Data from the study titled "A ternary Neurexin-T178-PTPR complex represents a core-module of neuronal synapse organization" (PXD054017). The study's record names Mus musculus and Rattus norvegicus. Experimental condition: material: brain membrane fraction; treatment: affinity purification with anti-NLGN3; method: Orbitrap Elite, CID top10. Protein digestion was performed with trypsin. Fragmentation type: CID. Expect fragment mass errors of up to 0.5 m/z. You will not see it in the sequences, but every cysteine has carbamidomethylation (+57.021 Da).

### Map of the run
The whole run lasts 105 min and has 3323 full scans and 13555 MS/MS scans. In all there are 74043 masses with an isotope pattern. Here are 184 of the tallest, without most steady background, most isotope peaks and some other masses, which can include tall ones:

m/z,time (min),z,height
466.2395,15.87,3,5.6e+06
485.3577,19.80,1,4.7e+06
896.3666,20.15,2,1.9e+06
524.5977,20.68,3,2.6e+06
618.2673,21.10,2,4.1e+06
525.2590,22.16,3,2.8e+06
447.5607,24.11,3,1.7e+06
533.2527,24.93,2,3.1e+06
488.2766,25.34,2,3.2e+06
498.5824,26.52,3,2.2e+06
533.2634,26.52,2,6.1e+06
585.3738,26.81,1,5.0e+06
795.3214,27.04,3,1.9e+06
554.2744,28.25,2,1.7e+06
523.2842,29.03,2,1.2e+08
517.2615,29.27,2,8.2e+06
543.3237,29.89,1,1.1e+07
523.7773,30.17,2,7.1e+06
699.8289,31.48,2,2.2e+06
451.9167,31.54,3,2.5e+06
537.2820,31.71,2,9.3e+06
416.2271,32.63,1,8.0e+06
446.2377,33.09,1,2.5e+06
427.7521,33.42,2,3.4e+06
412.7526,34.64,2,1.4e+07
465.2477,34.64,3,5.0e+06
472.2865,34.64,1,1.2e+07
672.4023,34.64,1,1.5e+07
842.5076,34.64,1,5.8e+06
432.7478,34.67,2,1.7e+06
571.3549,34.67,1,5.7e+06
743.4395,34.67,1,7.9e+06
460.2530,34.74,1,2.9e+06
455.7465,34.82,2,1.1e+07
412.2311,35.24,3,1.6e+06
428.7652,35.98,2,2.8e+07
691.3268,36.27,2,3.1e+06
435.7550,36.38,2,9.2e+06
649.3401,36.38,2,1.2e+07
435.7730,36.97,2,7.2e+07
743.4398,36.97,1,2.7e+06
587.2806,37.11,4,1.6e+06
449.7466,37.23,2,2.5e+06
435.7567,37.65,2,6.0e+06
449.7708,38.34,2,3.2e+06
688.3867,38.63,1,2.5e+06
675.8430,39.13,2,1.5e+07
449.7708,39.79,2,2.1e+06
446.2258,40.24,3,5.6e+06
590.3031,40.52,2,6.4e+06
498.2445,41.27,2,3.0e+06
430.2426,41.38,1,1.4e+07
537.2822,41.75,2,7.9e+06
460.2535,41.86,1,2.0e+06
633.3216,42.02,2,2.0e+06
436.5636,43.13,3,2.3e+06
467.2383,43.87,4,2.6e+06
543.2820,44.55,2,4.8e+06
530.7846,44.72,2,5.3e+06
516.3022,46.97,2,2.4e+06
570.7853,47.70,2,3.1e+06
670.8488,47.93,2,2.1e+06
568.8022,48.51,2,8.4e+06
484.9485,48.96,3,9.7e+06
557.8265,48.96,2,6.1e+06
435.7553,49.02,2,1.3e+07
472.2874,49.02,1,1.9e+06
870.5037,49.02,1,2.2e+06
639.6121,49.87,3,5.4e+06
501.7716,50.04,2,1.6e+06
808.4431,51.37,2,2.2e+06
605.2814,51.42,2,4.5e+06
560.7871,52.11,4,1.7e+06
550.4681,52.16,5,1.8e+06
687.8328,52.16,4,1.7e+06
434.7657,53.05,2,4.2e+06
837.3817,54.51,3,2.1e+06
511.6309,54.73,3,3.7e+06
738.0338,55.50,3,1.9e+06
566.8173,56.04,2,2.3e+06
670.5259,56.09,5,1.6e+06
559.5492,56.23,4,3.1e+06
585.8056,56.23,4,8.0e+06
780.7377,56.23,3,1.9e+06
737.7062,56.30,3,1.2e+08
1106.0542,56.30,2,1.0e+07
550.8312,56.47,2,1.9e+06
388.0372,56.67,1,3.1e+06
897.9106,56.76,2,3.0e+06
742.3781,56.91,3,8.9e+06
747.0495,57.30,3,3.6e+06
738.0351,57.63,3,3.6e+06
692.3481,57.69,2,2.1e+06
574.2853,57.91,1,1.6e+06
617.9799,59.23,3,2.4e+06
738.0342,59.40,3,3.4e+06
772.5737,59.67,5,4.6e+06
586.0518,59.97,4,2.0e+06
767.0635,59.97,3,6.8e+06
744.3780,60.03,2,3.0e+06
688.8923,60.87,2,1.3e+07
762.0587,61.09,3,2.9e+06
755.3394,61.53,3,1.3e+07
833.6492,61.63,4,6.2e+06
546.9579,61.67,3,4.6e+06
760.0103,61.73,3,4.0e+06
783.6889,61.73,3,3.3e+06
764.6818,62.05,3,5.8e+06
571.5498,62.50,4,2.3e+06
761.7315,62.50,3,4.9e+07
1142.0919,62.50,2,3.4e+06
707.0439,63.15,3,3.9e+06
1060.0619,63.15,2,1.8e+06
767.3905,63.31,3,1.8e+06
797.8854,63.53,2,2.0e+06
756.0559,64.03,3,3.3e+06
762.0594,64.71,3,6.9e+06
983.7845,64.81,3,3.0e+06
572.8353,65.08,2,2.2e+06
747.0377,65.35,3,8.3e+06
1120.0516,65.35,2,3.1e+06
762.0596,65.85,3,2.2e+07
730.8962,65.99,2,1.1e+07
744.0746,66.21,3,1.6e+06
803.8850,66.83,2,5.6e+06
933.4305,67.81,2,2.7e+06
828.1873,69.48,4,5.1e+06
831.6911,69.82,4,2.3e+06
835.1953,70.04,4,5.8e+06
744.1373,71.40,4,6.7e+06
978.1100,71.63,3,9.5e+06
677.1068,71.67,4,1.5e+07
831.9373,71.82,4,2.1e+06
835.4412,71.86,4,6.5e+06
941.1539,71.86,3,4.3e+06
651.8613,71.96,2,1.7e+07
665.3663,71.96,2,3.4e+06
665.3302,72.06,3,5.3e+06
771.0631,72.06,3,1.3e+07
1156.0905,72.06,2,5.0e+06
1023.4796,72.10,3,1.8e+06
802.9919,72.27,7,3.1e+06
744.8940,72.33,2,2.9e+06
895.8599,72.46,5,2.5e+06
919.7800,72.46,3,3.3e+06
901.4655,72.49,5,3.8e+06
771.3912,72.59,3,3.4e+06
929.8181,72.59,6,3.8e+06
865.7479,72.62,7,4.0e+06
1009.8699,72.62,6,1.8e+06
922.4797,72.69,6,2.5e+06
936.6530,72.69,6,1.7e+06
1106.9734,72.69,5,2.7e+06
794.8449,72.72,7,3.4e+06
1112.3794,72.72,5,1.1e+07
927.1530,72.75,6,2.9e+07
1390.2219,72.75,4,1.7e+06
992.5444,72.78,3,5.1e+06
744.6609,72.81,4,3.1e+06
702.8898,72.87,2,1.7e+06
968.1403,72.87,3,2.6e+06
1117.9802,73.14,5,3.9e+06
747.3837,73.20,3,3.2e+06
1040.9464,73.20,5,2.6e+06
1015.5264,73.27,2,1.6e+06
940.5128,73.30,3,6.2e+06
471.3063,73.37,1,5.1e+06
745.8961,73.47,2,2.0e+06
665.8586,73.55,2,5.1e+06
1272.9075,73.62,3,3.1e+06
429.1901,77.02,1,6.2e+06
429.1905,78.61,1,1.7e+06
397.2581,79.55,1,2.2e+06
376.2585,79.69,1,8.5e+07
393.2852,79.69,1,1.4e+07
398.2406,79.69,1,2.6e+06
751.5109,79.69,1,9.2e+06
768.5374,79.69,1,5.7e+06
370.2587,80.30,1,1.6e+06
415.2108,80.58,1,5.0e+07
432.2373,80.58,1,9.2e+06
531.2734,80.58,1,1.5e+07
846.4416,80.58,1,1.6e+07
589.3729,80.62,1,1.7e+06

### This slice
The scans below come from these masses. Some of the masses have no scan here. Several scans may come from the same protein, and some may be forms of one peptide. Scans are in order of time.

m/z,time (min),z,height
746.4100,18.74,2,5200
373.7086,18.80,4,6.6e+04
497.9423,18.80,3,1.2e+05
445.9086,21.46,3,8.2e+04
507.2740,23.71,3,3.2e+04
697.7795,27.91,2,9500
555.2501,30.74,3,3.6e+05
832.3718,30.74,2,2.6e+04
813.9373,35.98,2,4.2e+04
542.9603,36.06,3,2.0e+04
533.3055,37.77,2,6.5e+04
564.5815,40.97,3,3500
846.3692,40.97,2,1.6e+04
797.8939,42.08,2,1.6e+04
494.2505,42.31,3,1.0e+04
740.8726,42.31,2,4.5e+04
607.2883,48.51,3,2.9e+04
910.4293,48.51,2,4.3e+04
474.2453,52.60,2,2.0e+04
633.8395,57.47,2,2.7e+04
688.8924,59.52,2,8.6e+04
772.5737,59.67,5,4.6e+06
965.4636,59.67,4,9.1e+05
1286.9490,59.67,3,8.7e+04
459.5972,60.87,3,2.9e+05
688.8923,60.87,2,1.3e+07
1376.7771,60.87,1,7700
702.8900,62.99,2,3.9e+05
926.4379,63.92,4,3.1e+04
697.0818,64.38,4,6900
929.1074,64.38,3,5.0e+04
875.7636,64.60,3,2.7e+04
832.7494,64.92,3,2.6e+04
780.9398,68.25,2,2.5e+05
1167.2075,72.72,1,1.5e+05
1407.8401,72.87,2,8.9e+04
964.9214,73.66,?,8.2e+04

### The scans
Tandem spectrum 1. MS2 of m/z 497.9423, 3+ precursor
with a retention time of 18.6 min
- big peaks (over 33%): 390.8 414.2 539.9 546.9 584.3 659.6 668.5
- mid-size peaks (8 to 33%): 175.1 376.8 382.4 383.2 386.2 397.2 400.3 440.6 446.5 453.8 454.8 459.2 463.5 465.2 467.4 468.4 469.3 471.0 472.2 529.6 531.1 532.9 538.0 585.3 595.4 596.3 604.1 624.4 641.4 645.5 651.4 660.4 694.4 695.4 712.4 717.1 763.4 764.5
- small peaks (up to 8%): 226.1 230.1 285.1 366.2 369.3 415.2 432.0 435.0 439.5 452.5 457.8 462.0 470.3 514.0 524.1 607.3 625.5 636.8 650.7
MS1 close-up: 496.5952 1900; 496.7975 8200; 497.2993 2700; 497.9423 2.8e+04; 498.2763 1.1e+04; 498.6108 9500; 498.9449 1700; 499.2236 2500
Matches:
1. RQEPLRQPSPQR (prob. 99%)
Labelled peaks: 175.1 y1, 400.3 y3, 584.3 y5, 712.4 y6, 435.0 y7++, 539.9 y9++, 668.5 y11++, 414.2 b3, 624.4 b5, 390.8 b6++, 454.8 b7++, 546.9 b9++, 659.6 b11++, 695.4 y6-NH3, 397.2 b3-NH3, 607.3 b5-NH3, 538.0 b9-H2O++, 386.2 a3, 595.4 b10++ or y10-H2O++, 415.2 b3 13C, 585.3 y5 13C, 625.5 b5 13C

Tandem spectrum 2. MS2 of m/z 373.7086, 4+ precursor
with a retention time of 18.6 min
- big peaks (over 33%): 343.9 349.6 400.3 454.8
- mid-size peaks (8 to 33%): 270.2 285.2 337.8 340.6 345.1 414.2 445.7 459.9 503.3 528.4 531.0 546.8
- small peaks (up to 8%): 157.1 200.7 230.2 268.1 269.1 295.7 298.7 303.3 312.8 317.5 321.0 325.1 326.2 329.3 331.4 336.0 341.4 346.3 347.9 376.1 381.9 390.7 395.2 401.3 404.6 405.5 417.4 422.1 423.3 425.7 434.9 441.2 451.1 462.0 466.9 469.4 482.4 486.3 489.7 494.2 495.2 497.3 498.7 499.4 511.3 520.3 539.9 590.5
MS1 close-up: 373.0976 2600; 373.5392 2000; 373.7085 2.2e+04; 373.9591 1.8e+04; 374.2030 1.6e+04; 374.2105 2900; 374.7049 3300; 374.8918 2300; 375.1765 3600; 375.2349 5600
Same neutral mass as scan 1, in a different charge state and at about the same time. Shared peaks include that scan's b3, b7++, b9++ and y3.
Matches:
1. RQEPLRQPSPQR (prob. 99%)
Labelled peaks: 400.3 y3, 285.2 b2, 414.2 b3, 511.3 b4, 454.8 b7++, 503.3 b8++, 546.8 b9++, 531.0 y9-H2O++, 401.3 y3 13C

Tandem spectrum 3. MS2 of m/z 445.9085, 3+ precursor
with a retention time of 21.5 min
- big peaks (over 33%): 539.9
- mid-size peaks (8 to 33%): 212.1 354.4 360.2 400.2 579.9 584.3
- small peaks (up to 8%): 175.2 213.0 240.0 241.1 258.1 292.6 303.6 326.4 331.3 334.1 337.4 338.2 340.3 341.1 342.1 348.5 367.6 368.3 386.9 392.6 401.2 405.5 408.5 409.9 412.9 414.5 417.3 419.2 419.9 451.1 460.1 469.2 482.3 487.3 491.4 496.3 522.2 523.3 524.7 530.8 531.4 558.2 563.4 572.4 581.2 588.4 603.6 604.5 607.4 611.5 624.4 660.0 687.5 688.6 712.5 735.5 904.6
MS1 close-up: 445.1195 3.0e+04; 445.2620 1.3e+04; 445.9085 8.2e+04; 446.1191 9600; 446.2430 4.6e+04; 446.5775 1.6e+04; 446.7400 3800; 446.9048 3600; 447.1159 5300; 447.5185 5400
Against scan 1, this peptide measures about 156.10 Da lighter. Shared peaks include scan 1's y3, y5 and y9++. Moved by the same mass: that scan's b3 to 258.1 (b2 here).
Matches:
1. QEPLRQPSPQR (prob. 99%)
Labelled peaks: 400.2 y3, 584.3 y5, 292.6 y5++, 539.9 y9++, 360.2 y9+++, 604.5 y10++, 258.1 b2, 354.4 y9-H2O+++, 240.0 b2-H2O, 338.2 b3-NH3, 572.4 b10-H2O++, 401.2 y3 13C

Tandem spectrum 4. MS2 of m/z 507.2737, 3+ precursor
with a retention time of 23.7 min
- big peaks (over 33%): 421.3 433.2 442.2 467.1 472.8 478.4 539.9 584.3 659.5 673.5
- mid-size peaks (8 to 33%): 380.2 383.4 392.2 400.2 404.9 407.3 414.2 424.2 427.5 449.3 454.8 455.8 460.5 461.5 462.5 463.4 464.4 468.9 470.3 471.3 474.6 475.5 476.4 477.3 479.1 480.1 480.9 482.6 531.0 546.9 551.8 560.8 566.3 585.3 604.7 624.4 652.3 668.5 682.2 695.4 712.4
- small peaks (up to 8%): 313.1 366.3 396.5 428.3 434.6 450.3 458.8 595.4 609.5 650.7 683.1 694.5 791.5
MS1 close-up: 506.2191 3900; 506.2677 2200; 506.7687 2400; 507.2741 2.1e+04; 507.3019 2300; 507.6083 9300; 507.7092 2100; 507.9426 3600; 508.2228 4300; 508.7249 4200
Compared with scan 2, the neutral mass is about 27.99 Da heavier. The peaks in common include scan 2's y3. Shifted by that mass, divided by the ion's charge: scan 2's b2 to 313.1, b3 to 442.2, b7++ to 468.9, b9++ to 560.8.
Matches:
1. [Formyl]-RQEPLRQPSPQR (prob. 85%)
Labelled peaks: 400.2 y3, 584.3 y5, 712.4 y6, 539.9 y9++, 604.7 y10++, 668.5 y11++, 313.1 b2, 442.2 b3, 652.3 b5, 404.9 b6++, 468.9 b7++, 560.8 b9++, 609.5 b10++, 673.5 b11++, 449.3 b11+++, 595.4 y10-H2O++, 424.2 b3-H2O, 791.5 b6-NH3, 414.2 a3, 585.3 y5 13C

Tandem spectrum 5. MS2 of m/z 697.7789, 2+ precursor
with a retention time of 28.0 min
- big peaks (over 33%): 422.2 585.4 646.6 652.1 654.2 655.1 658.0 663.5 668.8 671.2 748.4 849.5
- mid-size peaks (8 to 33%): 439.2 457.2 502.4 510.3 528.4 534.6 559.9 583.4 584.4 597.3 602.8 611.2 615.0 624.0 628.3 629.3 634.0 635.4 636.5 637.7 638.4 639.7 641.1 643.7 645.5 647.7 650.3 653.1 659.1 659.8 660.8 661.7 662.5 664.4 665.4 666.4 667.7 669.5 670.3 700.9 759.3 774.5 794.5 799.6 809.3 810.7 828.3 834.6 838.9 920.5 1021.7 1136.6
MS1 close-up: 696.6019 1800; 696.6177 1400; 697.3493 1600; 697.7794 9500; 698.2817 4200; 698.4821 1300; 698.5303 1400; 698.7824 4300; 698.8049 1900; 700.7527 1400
Matches:
1. EEDTATYYCSR (prob. 99%)
Labelled peaks: 422.2 y3, 585.4 y4, 748.4 y5, 849.5 y6, 920.5 y7, 1136.6 y9, 457.2 b4-H2O, 528.4 b5-H2O, 629.3 b6-H2O

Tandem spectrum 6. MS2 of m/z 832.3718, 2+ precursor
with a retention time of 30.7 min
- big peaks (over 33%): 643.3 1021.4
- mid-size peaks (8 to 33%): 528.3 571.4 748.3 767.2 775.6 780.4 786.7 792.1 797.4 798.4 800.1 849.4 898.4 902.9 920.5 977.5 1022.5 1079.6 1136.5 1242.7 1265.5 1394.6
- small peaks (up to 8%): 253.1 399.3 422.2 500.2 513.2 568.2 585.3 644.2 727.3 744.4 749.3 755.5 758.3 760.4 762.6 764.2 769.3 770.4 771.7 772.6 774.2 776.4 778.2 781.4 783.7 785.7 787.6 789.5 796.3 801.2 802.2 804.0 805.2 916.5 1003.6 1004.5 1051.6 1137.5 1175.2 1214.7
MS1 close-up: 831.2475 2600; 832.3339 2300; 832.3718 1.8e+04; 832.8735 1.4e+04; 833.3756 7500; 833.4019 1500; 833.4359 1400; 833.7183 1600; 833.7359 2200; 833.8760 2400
Compared with scan 5, this peptide measures about 269.19 Da heavier. The peaks in common include scan 5's y3, y4, y5, y6, y7 and y9.
Matches:
1. LREEDTATYYCSR (prob. 99%)
Labelled peaks: 422.2 y3, 585.3 y4, 748.3 y5, 849.4 y6, 920.5 y7, 1021.4 y8, 1136.5 y9, 1265.5 y10, 1394.6 y11, 399.3 b3, 528.3 b4, 643.3 b5, 744.4 b6, 916.5 b8, 1079.6 b9, 1242.7 b10, 568.2 y4-NH3, 1003.6 y8-H2O, 253.1 b2-NH3, 727.3 b6-NH3, 797.4 b7-H2O, 898.4 b8-H2O, 1051.6 a9, 1214.7 a10, 644.2 b5 13C, 749.3 y5 13C, 1022.5 y8 13C, 1137.5 y9 13C

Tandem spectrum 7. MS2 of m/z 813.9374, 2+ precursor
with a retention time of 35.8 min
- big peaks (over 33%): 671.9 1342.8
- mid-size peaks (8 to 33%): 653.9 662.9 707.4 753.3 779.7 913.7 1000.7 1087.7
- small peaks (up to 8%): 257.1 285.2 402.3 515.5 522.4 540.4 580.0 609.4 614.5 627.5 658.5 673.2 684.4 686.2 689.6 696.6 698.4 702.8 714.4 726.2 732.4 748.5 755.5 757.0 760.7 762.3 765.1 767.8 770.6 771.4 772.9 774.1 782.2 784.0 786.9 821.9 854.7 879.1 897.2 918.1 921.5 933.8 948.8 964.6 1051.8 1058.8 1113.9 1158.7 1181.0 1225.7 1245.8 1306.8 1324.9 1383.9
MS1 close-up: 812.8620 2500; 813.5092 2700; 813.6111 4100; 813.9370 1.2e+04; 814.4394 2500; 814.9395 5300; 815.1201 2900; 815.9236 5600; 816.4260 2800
Matches:
1. AAAAPSASSTPTVIASPK (prob. 99%)
Labelled peaks: 402.3 y4, 515.5 y5, 614.5 y6, 913.7 y9, 1000.7 y10, 1087.7 y11, 1158.7 y12, 580.0 y12++, 1245.8 y13, 1342.8 y14, 671.9 y14++, 707.4 y15++, 285.2 b4, 540.4 b7, 627.5 b8, 714.4 b9, 1225.7 b14, 1383.9 b16, 1324.9 y14-H2O, 662.9 y14-H2O++, 522.4 b7-H2O, 609.4 b8-H2O

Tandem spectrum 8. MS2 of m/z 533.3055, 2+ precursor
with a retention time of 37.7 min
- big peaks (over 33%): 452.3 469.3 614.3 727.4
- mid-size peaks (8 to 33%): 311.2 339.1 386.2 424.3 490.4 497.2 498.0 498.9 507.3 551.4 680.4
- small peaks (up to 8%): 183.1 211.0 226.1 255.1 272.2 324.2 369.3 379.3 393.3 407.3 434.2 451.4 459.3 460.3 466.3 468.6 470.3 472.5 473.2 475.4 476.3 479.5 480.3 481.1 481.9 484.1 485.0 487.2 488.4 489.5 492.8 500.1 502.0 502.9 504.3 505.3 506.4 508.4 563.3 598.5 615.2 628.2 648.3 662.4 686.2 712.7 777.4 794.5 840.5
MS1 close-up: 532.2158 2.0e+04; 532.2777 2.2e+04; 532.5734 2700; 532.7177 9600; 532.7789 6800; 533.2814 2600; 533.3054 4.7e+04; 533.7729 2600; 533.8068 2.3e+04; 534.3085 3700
Matches:
1. AGPLLVENPR (prob. 99%)
Labelled peaks: 272.2 y2, 386.2 y3, 614.3 y5, 727.4 y6, 840.5 y7, 469.3 y8++, 498.0 y9++, 226.1 b3, 339.1 b4, 452.3 b5, 551.4 b6, 680.4 b7, 794.5 b8, 255.1 y2-NH3, 497.2 y4-H2O, 662.4 b7-H2O, 777.4 b8-NH3, 311.2 a4, 424.3 a5, 615.2 y5 13C

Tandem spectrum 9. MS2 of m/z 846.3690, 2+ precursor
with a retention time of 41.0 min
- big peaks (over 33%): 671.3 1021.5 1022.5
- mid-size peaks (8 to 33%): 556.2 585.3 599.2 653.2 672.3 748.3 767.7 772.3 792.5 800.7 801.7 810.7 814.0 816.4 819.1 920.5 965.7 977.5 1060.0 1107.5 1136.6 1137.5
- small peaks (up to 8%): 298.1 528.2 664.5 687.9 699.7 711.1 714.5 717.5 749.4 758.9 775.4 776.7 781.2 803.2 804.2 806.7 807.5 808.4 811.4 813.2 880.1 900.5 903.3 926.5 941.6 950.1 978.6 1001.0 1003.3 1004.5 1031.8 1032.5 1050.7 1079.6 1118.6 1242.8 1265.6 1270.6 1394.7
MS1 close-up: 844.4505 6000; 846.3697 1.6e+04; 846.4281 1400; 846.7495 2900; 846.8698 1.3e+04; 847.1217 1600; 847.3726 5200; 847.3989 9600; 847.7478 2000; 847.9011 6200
Against scan 6, the neutral mass is about 27.99 Da heavier. Shared peaks include that scan's y4, y5, y7, y8, y9, y10 and y11. Moved by the same mass: that scan's b4 to 556.2, b5 to 671.3, b6 to 772.3, b9 to 1107.5, b10 to 1270.6.
Matches:
1. [Formyl]-LREEDTATYYCSR (prob. 85%)
Labelled peaks: 585.3 y4, 748.3 y5, 920.5 y7, 1021.5 y8, 1136.6 y9, 1265.6 y10, 1394.7 y11, 298.1 b2, 556.2 b4, 671.3 b5, 772.3 b6, 1107.5 b9, 1270.6 b10, 1118.6 y9-H2O, 653.2 b5-H2O, 926.5 b8-H2O, 528.2 a4, 1079.6 a9, 672.3 b5 13C, 749.4 y5 13C, 1022.5 y8 13C

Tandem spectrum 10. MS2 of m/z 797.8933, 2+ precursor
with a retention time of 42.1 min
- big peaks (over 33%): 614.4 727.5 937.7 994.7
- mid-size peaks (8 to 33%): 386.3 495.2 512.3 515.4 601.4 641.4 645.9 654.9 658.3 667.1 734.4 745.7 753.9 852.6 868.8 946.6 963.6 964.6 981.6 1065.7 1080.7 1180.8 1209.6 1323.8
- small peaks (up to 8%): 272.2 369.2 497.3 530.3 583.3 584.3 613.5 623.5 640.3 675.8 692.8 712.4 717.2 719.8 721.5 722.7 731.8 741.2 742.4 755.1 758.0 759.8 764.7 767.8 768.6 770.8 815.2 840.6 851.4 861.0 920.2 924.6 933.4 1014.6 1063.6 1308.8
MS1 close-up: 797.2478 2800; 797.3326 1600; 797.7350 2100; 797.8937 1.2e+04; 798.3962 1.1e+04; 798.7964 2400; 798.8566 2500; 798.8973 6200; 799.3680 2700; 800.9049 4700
Compared with scan 8, the neutral mass is about 529.18 Da heavier. Recurring here: scan 8's y2, y3, y5, y6 and y7. Shifted by that mass: that scan's b5 to 981.6 (b10 here), b6 to 1080.7 (b11 here), b7 to 1209.6 (b12 here), b8 to 1323.8 (b13 here).
Matches:
1. NGDQDAGPLLVENPR (prob. 99%)
Labelled peaks: 272.2 y2, 386.3 y3, 515.4 y4, 614.4 y5, 727.5 y6, 840.6 y7, 937.7 y8, 994.7 y9, 1065.7 y10, 1180.8 y11, 1308.8 y12, 654.9 y12++, 712.4 y13++, 741.2 y14++, 530.3 b5, 601.4 b6, 658.3 b7, 981.6 b10, 1080.7 b11, 1209.6 b12, 1323.8 b13, 369.2 y3-NH3, 497.3 y4-H2O, 512.3 b5-H2O, 583.3 b6-H2O, 640.3 b7-H2O, 641.4 b7-NH3, 851.4 b9-NH3, 963.6 b10-H2O, 964.6 b10-NH3, 1063.6 b11-NH3

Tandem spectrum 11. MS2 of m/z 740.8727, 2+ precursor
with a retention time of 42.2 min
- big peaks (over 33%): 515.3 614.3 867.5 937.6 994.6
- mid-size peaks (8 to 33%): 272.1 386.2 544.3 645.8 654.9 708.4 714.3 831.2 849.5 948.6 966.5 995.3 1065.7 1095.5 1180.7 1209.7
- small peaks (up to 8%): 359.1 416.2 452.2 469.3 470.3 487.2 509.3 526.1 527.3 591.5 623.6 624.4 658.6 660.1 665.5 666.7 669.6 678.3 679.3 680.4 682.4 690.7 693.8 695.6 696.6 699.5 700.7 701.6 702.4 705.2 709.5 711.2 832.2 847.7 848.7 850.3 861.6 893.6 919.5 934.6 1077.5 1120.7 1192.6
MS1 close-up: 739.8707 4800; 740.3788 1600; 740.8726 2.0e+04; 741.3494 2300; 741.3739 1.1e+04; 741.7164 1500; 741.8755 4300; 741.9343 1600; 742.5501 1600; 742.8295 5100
Compared with scan 10, the neutral mass is about 114.04 Da lighter. Shared peaks include that scan's y3, y4, y5, y8, y9, y10, y11 and y12++. Moved by the same mass: that scan's b5 to 416.2 (b4 here), b6 to 487.2 (b5 here), b7 to 544.3 (b6 here), b10 to 867.5 (b9 here), b11 to 966.5 (b10 here).
Matches:
1. GDQDAGPLLVENPR (prob. 99%)
Labelled peaks: 272.1 y2, 386.2 y3, 515.3 y4, 614.3 y5, 937.6 y8, 994.6 y9, 1065.7 y10, 1180.7 y11, 654.9 y12++, 416.2 b4, 487.2 b5, 544.3 b6, 867.5 b9, 966.5 b10, 1095.5 b11, 1209.7 b12, 919.5 y8-H2O, 526.1 b6-H2O, 849.5 b9-H2O, 948.6 b10-H2O, 1077.5 b11-H2O, 1192.6 b12-NH3

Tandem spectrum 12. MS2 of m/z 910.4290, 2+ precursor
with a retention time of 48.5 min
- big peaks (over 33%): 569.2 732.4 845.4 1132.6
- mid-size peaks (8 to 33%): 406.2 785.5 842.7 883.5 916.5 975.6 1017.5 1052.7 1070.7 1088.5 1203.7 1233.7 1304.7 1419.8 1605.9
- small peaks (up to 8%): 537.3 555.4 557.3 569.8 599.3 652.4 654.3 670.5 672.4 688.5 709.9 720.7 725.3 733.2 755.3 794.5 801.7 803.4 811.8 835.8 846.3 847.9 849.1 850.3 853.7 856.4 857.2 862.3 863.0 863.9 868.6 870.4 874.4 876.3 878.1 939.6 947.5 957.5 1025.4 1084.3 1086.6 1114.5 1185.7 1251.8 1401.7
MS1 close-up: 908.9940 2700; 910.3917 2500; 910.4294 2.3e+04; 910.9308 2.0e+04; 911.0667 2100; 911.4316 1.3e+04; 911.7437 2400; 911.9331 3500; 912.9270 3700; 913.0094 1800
Matches:
1. ITSVDTADTAIYYCAR (prob. 99%)
Labelled peaks: 406.2 y3, 569.2 y4, 732.4 y5, 845.4 y6, 916.5 y7, 1017.5 y8, 1132.6 y9, 1203.7 y10, 1304.7 y11, 1419.8 y12, 1605.9 y14, 688.5 b7, 803.4 b8, 975.6 b10, 1088.5 b11, 1251.8 b12, 1114.5 y9-H2O, 1185.7 y10-H2O, 1401.7 y12-H2O, 599.3 b6-H2O, 670.5 b7-H2O, 785.5 b8-H2O, 957.5 b10-H2O, 1070.7 b11-H2O, 1233.7 b12-H2O, 733.2 y5 13C, 846.3 y6 13C

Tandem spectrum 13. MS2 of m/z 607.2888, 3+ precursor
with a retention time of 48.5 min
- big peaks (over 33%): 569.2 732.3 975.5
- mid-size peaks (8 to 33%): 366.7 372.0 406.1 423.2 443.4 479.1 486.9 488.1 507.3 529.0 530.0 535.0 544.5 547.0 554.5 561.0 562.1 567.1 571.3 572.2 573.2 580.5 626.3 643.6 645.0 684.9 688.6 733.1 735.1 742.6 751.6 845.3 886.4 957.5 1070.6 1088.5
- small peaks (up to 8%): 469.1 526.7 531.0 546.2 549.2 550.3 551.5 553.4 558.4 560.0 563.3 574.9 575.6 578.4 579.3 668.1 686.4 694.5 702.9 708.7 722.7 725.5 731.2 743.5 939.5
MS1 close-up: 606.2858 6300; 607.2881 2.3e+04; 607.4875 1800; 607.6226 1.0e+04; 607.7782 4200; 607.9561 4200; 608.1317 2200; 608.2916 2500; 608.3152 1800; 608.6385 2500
The same neutral mass as scan 12, at another charge and at about the same time. The peaks in common include scan 12's b10, b11, y3, y4, y5 and y6.
Matches:
1. ITSVDTADTAIYYCAR (prob. 90%)
Labelled peaks: 406.1 y3, 569.2 y4, 732.3 y5, 366.7 y5++, 845.3 y6, 423.2 y6++, 975.5 b10, 488.1 b10++, 1088.5 b11, 626.3 b12++, 886.4 b9-H2O, 957.5 b10-H2O, 479.1 b10-H2O++, 733.1 y5 13C

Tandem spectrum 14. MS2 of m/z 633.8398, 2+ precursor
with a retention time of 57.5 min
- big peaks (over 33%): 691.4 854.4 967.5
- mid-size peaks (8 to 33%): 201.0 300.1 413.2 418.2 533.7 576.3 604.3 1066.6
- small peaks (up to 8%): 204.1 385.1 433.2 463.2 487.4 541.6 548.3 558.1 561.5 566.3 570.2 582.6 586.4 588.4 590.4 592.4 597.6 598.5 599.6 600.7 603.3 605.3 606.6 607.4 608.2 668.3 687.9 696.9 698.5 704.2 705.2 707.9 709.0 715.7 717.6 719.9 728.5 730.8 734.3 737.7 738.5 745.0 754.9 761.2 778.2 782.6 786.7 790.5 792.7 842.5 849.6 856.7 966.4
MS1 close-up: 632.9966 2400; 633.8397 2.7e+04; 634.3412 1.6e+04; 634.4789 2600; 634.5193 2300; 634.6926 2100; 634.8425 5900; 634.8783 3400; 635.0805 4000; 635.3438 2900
Matches:
1. AEVIYSWTLGK (prob. 99%)
Labelled peaks: 204.1 y2, 418.2 y4, 604.3 y5, 691.4 y6, 854.4 y7, 967.5 y8, 1066.6 y9, 533.7 y9++, 201.0 b2, 300.1 b3, 413.2 b4, 576.3 b5, 385.1 a4, 548.3 a5, 605.3 y5 13C

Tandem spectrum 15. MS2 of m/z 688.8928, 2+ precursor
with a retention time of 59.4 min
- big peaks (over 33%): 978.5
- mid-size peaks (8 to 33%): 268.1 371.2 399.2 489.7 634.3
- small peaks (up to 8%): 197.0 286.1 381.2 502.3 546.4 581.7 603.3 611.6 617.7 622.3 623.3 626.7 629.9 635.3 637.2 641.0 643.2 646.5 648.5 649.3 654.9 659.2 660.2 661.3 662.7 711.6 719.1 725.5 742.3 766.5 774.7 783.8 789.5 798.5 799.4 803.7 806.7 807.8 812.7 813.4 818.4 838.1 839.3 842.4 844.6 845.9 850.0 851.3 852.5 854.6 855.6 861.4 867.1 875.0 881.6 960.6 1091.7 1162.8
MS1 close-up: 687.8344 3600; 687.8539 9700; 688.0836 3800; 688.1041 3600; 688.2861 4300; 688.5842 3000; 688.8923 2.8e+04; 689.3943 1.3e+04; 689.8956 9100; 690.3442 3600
Matches:
1. LTALPDYTLTLR (prob. 99%)
Labelled peaks: 603.3 y5, 766.5 y6, 881.6 y7, 978.5 y8, 489.7 y8++, 546.4 y9++, 1162.8 y10, 286.1 b3, 399.2 b4, 268.1 b3-H2O, 381.2 b4-H2O, 371.2 a4 or y3-H2O

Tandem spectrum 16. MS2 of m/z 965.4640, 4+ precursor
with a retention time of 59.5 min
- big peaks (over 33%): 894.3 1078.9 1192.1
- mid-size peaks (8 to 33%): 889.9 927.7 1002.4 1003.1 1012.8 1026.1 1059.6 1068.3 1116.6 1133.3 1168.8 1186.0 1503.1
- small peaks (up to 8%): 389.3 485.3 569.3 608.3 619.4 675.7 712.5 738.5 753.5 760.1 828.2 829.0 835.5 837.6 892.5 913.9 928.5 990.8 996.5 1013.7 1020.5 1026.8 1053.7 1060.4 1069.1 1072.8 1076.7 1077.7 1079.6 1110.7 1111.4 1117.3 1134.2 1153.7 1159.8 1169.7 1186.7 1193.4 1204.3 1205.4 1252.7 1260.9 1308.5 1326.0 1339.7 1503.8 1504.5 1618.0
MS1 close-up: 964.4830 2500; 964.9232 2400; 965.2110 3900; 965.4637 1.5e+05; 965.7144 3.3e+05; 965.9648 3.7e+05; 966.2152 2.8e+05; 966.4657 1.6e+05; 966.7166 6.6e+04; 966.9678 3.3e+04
Matches:
1. GTGAPELGTAPEEELAALQLGPTHHECEAGPPHDTLR (prob. 99%)
Labelled peaks: 389.3 y3, 835.5 y7, 892.5 y8, 927.7 y16++, 1012.8 y18++, 1076.7 y19++, 1133.3 y20++, 1168.8 y21++, 1204.3 y22++, 1260.9 y23++, 1503.1 y27++, 1002.4 y27+++, 1026.1 y28+++, 1059.6 y29+++, 1078.9 y30+++, 1116.6 y31+++, 1339.7 b14, 608.3 b7-H2O, 1503.8 b30-H2O++

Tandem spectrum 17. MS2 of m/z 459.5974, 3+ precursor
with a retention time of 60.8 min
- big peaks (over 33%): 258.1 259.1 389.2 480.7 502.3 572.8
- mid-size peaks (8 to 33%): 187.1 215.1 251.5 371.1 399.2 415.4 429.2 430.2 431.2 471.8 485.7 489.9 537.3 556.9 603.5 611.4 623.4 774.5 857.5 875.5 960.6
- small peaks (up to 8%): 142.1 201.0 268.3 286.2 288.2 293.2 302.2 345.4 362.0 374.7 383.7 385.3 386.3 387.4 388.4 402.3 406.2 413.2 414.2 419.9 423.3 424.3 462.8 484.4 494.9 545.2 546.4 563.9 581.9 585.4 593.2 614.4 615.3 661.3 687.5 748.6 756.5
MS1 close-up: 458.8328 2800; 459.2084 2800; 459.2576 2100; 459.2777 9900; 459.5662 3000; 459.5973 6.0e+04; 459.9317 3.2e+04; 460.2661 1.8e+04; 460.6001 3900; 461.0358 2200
Same neutral mass as scan 15, at another charge. Shared peaks include scan 15's b3, b4, y5 and y8++.
Matches:
1. LTALPDYTLTLR (prob. 99%)
Labelled peaks: 288.2 y2, 389.2 y3, 502.3 y4, 603.5 y5, 383.7 y6++, 489.9 y8++, 581.9 y10++, 215.1 b2, 286.2 b3, 399.2 b4, 611.4 b6, 774.5 b7, 875.5 b8, 494.9 b9++, 484.4 y4-H2O, 585.4 y5-H2O, 480.7 y8-H2O++, 623.4 y11-H2O++, 268.3 b3-H2O, 857.5 b8-H2O, 429.2 b8-H2O++, 485.7 b9-H2O++, 187.1 a2, 258.1 a3, 371.1 y3-H2O or a4, 960.6 y8-H2O or a9

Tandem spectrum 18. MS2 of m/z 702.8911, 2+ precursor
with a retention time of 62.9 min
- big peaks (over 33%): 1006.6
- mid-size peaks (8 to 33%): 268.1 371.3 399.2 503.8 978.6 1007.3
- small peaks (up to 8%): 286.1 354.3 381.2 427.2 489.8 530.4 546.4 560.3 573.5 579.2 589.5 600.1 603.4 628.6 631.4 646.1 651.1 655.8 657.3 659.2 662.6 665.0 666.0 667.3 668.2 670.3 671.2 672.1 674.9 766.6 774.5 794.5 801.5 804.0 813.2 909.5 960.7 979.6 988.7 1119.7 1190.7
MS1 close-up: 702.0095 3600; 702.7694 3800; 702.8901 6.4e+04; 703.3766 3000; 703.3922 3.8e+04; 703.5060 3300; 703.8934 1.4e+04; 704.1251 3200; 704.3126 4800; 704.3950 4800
Against scan 15, the neutral mass is about 28.00 Da heavier. Recurring here: that scan's b3. Shifted by that mass, divided by the ion's charge: scan 15's y5 to 631.4, y6 to 794.5, y7 to 909.5, y8 to 1006.6, y8++ to 503.8.
Matches:
1. LTALPDYTLT[Formyl]LR (prob. 75%)
2. LTALPDYT[Formyl]LTLR (prob. 10%)
Labelled peaks for the first candidate: 530.4 y4, 631.4 y5, 794.5 y6, 909.5 y7, 1006.6 y8, 503.8 y8++, 1119.7 y9, 560.3 y9++, 1190.7 y10, 286.1 b3, 774.5 b7, 268.1 b3-H2O, 371.3 a4, 960.7 a9, 399.2 b4 or y3-H2O

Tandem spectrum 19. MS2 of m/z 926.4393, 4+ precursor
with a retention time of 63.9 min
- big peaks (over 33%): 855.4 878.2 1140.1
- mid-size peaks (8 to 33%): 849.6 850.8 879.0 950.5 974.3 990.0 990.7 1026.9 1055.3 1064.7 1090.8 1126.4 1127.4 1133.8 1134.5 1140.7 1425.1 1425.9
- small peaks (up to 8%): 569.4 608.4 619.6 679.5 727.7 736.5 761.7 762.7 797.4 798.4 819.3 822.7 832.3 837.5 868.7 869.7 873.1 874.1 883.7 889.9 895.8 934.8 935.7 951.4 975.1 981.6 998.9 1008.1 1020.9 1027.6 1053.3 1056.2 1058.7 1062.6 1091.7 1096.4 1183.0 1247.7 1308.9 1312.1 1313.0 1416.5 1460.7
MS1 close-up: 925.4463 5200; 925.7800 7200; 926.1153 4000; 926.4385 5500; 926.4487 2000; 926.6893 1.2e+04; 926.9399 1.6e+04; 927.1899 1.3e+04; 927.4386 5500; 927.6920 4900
Compared with scan 16, the neutral mass is about 156.10 Da lighter. Shifted by that mass, divided by the ion's charge: that scan's y7 to 679.5 (y6 here), y8 to 736.5 (y7 here), y16++ to 849.6 (y15++ here), y20++ to 1055.3 (y19++ here), y21++ to 1090.8 (y20++ here).
Matches:
1. GTGAPELGTAPEEELAALQLGPTHHECEAGPPHDTL (prob. 90%)
Labelled peaks: 679.5 y6, 736.5 y7, 1096.4 y10, 849.6 y15++, 878.2 y16++, 1055.3 y19++, 1090.8 y20++, 1126.4 y21++, 1425.1 y26++, 950.5 y26+++, 1026.9 y29+++, 855.4 b10, 608.4 b7-H2O

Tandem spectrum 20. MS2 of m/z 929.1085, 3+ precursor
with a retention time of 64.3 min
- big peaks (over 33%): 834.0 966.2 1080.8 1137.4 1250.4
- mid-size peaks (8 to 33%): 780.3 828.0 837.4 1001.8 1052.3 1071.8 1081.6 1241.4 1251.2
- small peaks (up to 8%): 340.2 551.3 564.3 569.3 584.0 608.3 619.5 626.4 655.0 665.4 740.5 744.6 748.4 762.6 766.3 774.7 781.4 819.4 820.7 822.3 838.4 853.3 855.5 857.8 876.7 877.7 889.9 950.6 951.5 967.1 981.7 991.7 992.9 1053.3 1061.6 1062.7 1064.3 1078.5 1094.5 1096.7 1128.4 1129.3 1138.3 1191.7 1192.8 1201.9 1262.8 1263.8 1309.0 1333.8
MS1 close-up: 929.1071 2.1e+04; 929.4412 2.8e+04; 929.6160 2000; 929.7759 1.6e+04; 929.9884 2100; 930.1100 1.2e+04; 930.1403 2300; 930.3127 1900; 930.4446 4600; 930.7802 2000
Matches:
1. GTGAPELGTAPEEELAALQLGPTHHEC (prob. 99%)
Labelled peaks: 837.4 y7, 950.6 y8, 1078.5 y9, 1191.7 y10, 1262.8 y11, 1333.8 y12, 966.2 y17++, 1001.8 y18++, 1080.8 y20++, 1137.4 y21++, 1201.9 y22++, 1250.4 y23++, 834.0 y23+++, 626.4 b7, 855.5 b10, 564.3 y4-H2O, 819.4 y7-H2O, 1061.6 y9-NH3, 1071.8 y20-H2O++, 1241.4 y23-H2O++, 828.0 y23-H2O+++, 780.3 y6 or y14-NH3++, 1052.3 y19++ or b22++, 838.4 y7 13C, 951.5 y8 13C, 1062.7 y9-NH3 13C, 1263.8 y11 13C

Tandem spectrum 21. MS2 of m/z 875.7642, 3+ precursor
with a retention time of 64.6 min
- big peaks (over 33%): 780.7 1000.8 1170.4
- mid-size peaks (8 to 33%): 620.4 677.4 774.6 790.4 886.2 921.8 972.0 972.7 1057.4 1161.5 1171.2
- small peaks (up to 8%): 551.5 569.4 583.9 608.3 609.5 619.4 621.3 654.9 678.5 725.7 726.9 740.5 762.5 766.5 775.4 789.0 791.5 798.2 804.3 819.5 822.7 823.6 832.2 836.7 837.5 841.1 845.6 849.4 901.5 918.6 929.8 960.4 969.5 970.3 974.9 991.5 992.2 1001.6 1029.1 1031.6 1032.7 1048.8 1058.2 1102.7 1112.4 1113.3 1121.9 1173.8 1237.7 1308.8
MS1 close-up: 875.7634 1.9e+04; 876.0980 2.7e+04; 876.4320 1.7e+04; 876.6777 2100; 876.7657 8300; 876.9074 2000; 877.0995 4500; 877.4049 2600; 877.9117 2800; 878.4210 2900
Compared with scan 20, this peptide measures about 160.03 Da lighter. Shifted by that mass, divided by the ion's charge: scan 20's y7 to 677.4 (y6 here), y8 to 790.4 (y7 here), y10 to 1031.6 (y9 here), y12 to 1173.8 (y11 here), y17++ to 886.2 (y16++ here).
Matches:
1. GTGAPELGTAPEEELAALQLGPTHHE (prob. 99%)
Labelled peaks: 620.4 y5, 677.4 y6, 790.4 y7, 1031.6 y9, 1173.8 y11, 886.2 y16++, 921.8 y17++, 972.0 y18++, 1000.8 y19++, 1057.4 y20++, 1170.4 y22++, 780.7 y22+++, 774.6 y22-H2O+++, 766.5 b9-H2O, 621.3 y5 13C, 678.5 y6 13C, 791.5 y7 13C, 1032.7 y9 13C

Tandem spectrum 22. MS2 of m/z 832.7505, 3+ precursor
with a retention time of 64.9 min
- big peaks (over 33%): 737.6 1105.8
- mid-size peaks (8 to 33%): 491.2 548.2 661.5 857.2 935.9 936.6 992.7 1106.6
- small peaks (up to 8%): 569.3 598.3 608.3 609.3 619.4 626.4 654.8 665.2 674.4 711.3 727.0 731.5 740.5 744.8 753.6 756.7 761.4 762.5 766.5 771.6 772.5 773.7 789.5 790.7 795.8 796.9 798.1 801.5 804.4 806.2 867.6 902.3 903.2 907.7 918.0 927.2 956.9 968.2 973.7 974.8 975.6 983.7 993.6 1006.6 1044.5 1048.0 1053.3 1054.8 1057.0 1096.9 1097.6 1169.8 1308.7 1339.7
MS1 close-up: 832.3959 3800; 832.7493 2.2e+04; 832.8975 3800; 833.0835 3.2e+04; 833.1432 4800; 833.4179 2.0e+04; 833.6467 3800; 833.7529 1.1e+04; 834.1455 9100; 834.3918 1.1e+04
Compared with scan 21, the neutral mass is about 129.04 Da lighter. Moved by the same mass, divided by the ion's charge: that scan's y5 to 491.2 (y4 here), y6 to 548.2 (y5 here), y9 to 902.3 (y8 here), y11 to 1044.5 (y10 here), y17++ to 857.2 (y16++ here).
Matches:
1. GTGAPELGTAPEEELAALQLGPTHH (prob. 99%)
Labelled peaks: 491.2 y4, 548.2 y5, 902.3 y8, 1044.5 y10, 857.2 y16++, 935.9 y18++, 992.7 y19++, 1057.0 y20++, 1105.8 y21++, 737.6 y21+++, 626.4 b7, 608.3 b7-H2O, 661.5 y6 or b14-H2O++, 609.3 b7-H2O 13C, 903.2 y8 13C

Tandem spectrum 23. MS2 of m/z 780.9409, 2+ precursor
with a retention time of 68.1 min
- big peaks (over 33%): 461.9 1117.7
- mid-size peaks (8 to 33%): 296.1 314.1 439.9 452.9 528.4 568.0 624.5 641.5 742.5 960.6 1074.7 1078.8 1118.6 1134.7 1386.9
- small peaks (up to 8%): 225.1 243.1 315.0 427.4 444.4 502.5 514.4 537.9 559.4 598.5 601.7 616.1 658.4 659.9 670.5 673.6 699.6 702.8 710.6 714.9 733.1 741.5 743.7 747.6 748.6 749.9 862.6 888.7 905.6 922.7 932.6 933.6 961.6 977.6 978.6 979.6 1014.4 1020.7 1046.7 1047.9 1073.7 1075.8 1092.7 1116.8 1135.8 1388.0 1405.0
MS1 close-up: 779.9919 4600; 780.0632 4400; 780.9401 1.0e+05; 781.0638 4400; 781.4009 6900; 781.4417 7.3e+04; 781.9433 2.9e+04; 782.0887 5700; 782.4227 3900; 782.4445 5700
Matches:
1. [Formyl]-LTALPDYTLTLRR (prob. 85%)
Labelled peaks: 444.4 y3, 658.4 y5, 922.7 y7, 461.9 y7++, 1134.7 y9, 568.0 y9++, 624.5 y10++, 659.9 y11++, 710.6 y12++, 243.1 b2, 314.1 b3, 1117.7 b10, 1386.9 b12, 528.4 y4-NH3, 641.5 y5-NH3, 741.5 y6-H2O, 742.5 y6-NH3, 905.6 y7-NH3, 452.9 y7-H2O++, 1020.7 y8-NH3, 1116.8 y9-H2O, 225.1 b2-H2O, 296.1 b3-H2O, 743.7 y6-NH3 13C, 1118.6 b10 13C, 1135.8 y9 13C, 1388.0 b12 13C

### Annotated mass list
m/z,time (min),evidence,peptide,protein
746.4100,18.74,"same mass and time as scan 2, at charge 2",RQEPLRQPSPQR,Nlgn3
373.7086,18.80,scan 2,RQEPLRQPSPQR,Nlgn3
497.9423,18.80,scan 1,RQEPLRQPSPQR,Nlgn3
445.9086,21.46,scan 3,QEPLRQPSPQR,Nlgn3
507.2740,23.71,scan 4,[Formyl]-RQEPLRQPSPQR,Nlgn3
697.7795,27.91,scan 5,EEDTATYYCSR,Anti-V3 immunglobulin heavy chain (A0A978W7C8)
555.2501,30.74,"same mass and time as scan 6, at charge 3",LREEDTATYYCSR,Anti-V3 immunglobulin heavy chain (A0A978W7C8)
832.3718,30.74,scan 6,LREEDTATYYCSR,Anti-V3 immunglobulin heavy chain (A0A978W7C8)
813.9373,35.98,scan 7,AAAAPSASSTPTVIASPK,Gabra3
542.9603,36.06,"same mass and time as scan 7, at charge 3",AAAAPSASSTPTVIASPK,Gabra3
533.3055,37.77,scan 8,AGPLLVENPR,Nlgn3
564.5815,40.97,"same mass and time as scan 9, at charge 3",[Formyl]-LREEDTATYYCSR,Anti-V3 immunglobulin heavy chain (A0A978W7C8)
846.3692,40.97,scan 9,[Formyl]-LREEDTATYYCSR,Anti-V3 immunglobulin heavy chain (A0A978W7C8)
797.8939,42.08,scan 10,NGDQDAGPLLVENPR,Nlgn3
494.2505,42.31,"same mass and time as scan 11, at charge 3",GDQDAGPLLVENPR,Nlgn3
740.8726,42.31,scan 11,GDQDAGPLLVENPR,Nlgn3
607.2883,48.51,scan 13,ITSVDTADTAIYYCAR,a variant or close relative of Igh-6
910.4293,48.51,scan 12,ITSVDTADTAIYYCAR,a variant or close relative of Igh-6
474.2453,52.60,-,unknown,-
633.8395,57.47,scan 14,AEVIYSWTLGK,Gabra3
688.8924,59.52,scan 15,LTALPDYTLTLR,Nlgn3
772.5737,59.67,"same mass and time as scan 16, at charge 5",GTGAPELGTAPEEELAALQLGPTHHECEAGPPHDTLR,Nlgn3
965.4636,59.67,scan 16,GTGAPELGTAPEEELAALQLGPTHHECEAGPPHDTLR,Nlgn3
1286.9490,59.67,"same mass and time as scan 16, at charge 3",GTGAPELGTAPEEELAALQLGPTHHECEAGPPHDTLR,Nlgn3
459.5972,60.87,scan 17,LTALPDYTLTLR,Nlgn3
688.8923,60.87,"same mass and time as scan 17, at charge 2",LTALPDYTLTLR,Nlgn3
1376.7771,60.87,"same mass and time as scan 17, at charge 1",LTALPDYTLTLR,Nlgn3
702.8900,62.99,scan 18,LTALPDYTLT[Formyl]LR (site uncertain),Nlgn3
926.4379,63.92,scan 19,GTGAPELGTAPEEELAALQLGPTHHECEAGPPHDTL,Nlgn3
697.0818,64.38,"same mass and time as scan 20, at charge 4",GTGAPELGTAPEEELAALQLGPTHHEC,Nlgn3
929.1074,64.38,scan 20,GTGAPELGTAPEEELAALQLGPTHHEC,Nlgn3
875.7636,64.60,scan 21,GTGAPELGTAPEEELAALQLGPTHHE,Nlgn3
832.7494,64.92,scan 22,GTGAPELGTAPEEELAALQLGPTHH,Nlgn3
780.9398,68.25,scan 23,[Formyl]-LTALPDYTLTLRR,Nlgn3
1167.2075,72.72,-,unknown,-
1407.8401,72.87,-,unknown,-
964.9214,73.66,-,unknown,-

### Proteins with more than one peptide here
- Scans 1, 2, 3, 4, 8, 10, 11, 15, 16, 17, 18, 19, 20, 21, 22 and 23: 12 peptides of Neuroligin-3 (Nlgn3, Q8BYM5, Mus musculus). These scans cover residues 665-679 and 714-775 of its 825 residues.
- Scans 5, 6 and 9: 2 peptides of Anti-V3 immunglobulin heavy chain (A0A978W7C8, Mus musculus). These scans cover residues 88-100 of its 125 residues.
- Scans 7 and 14: 2 peptides of Gamma-aminobutyric acid receptor subunit alpha-3 (Gabra3, P20236, Rattus norvegicus). These scans cover residues 217-227 and 419-436 of its 493 residues.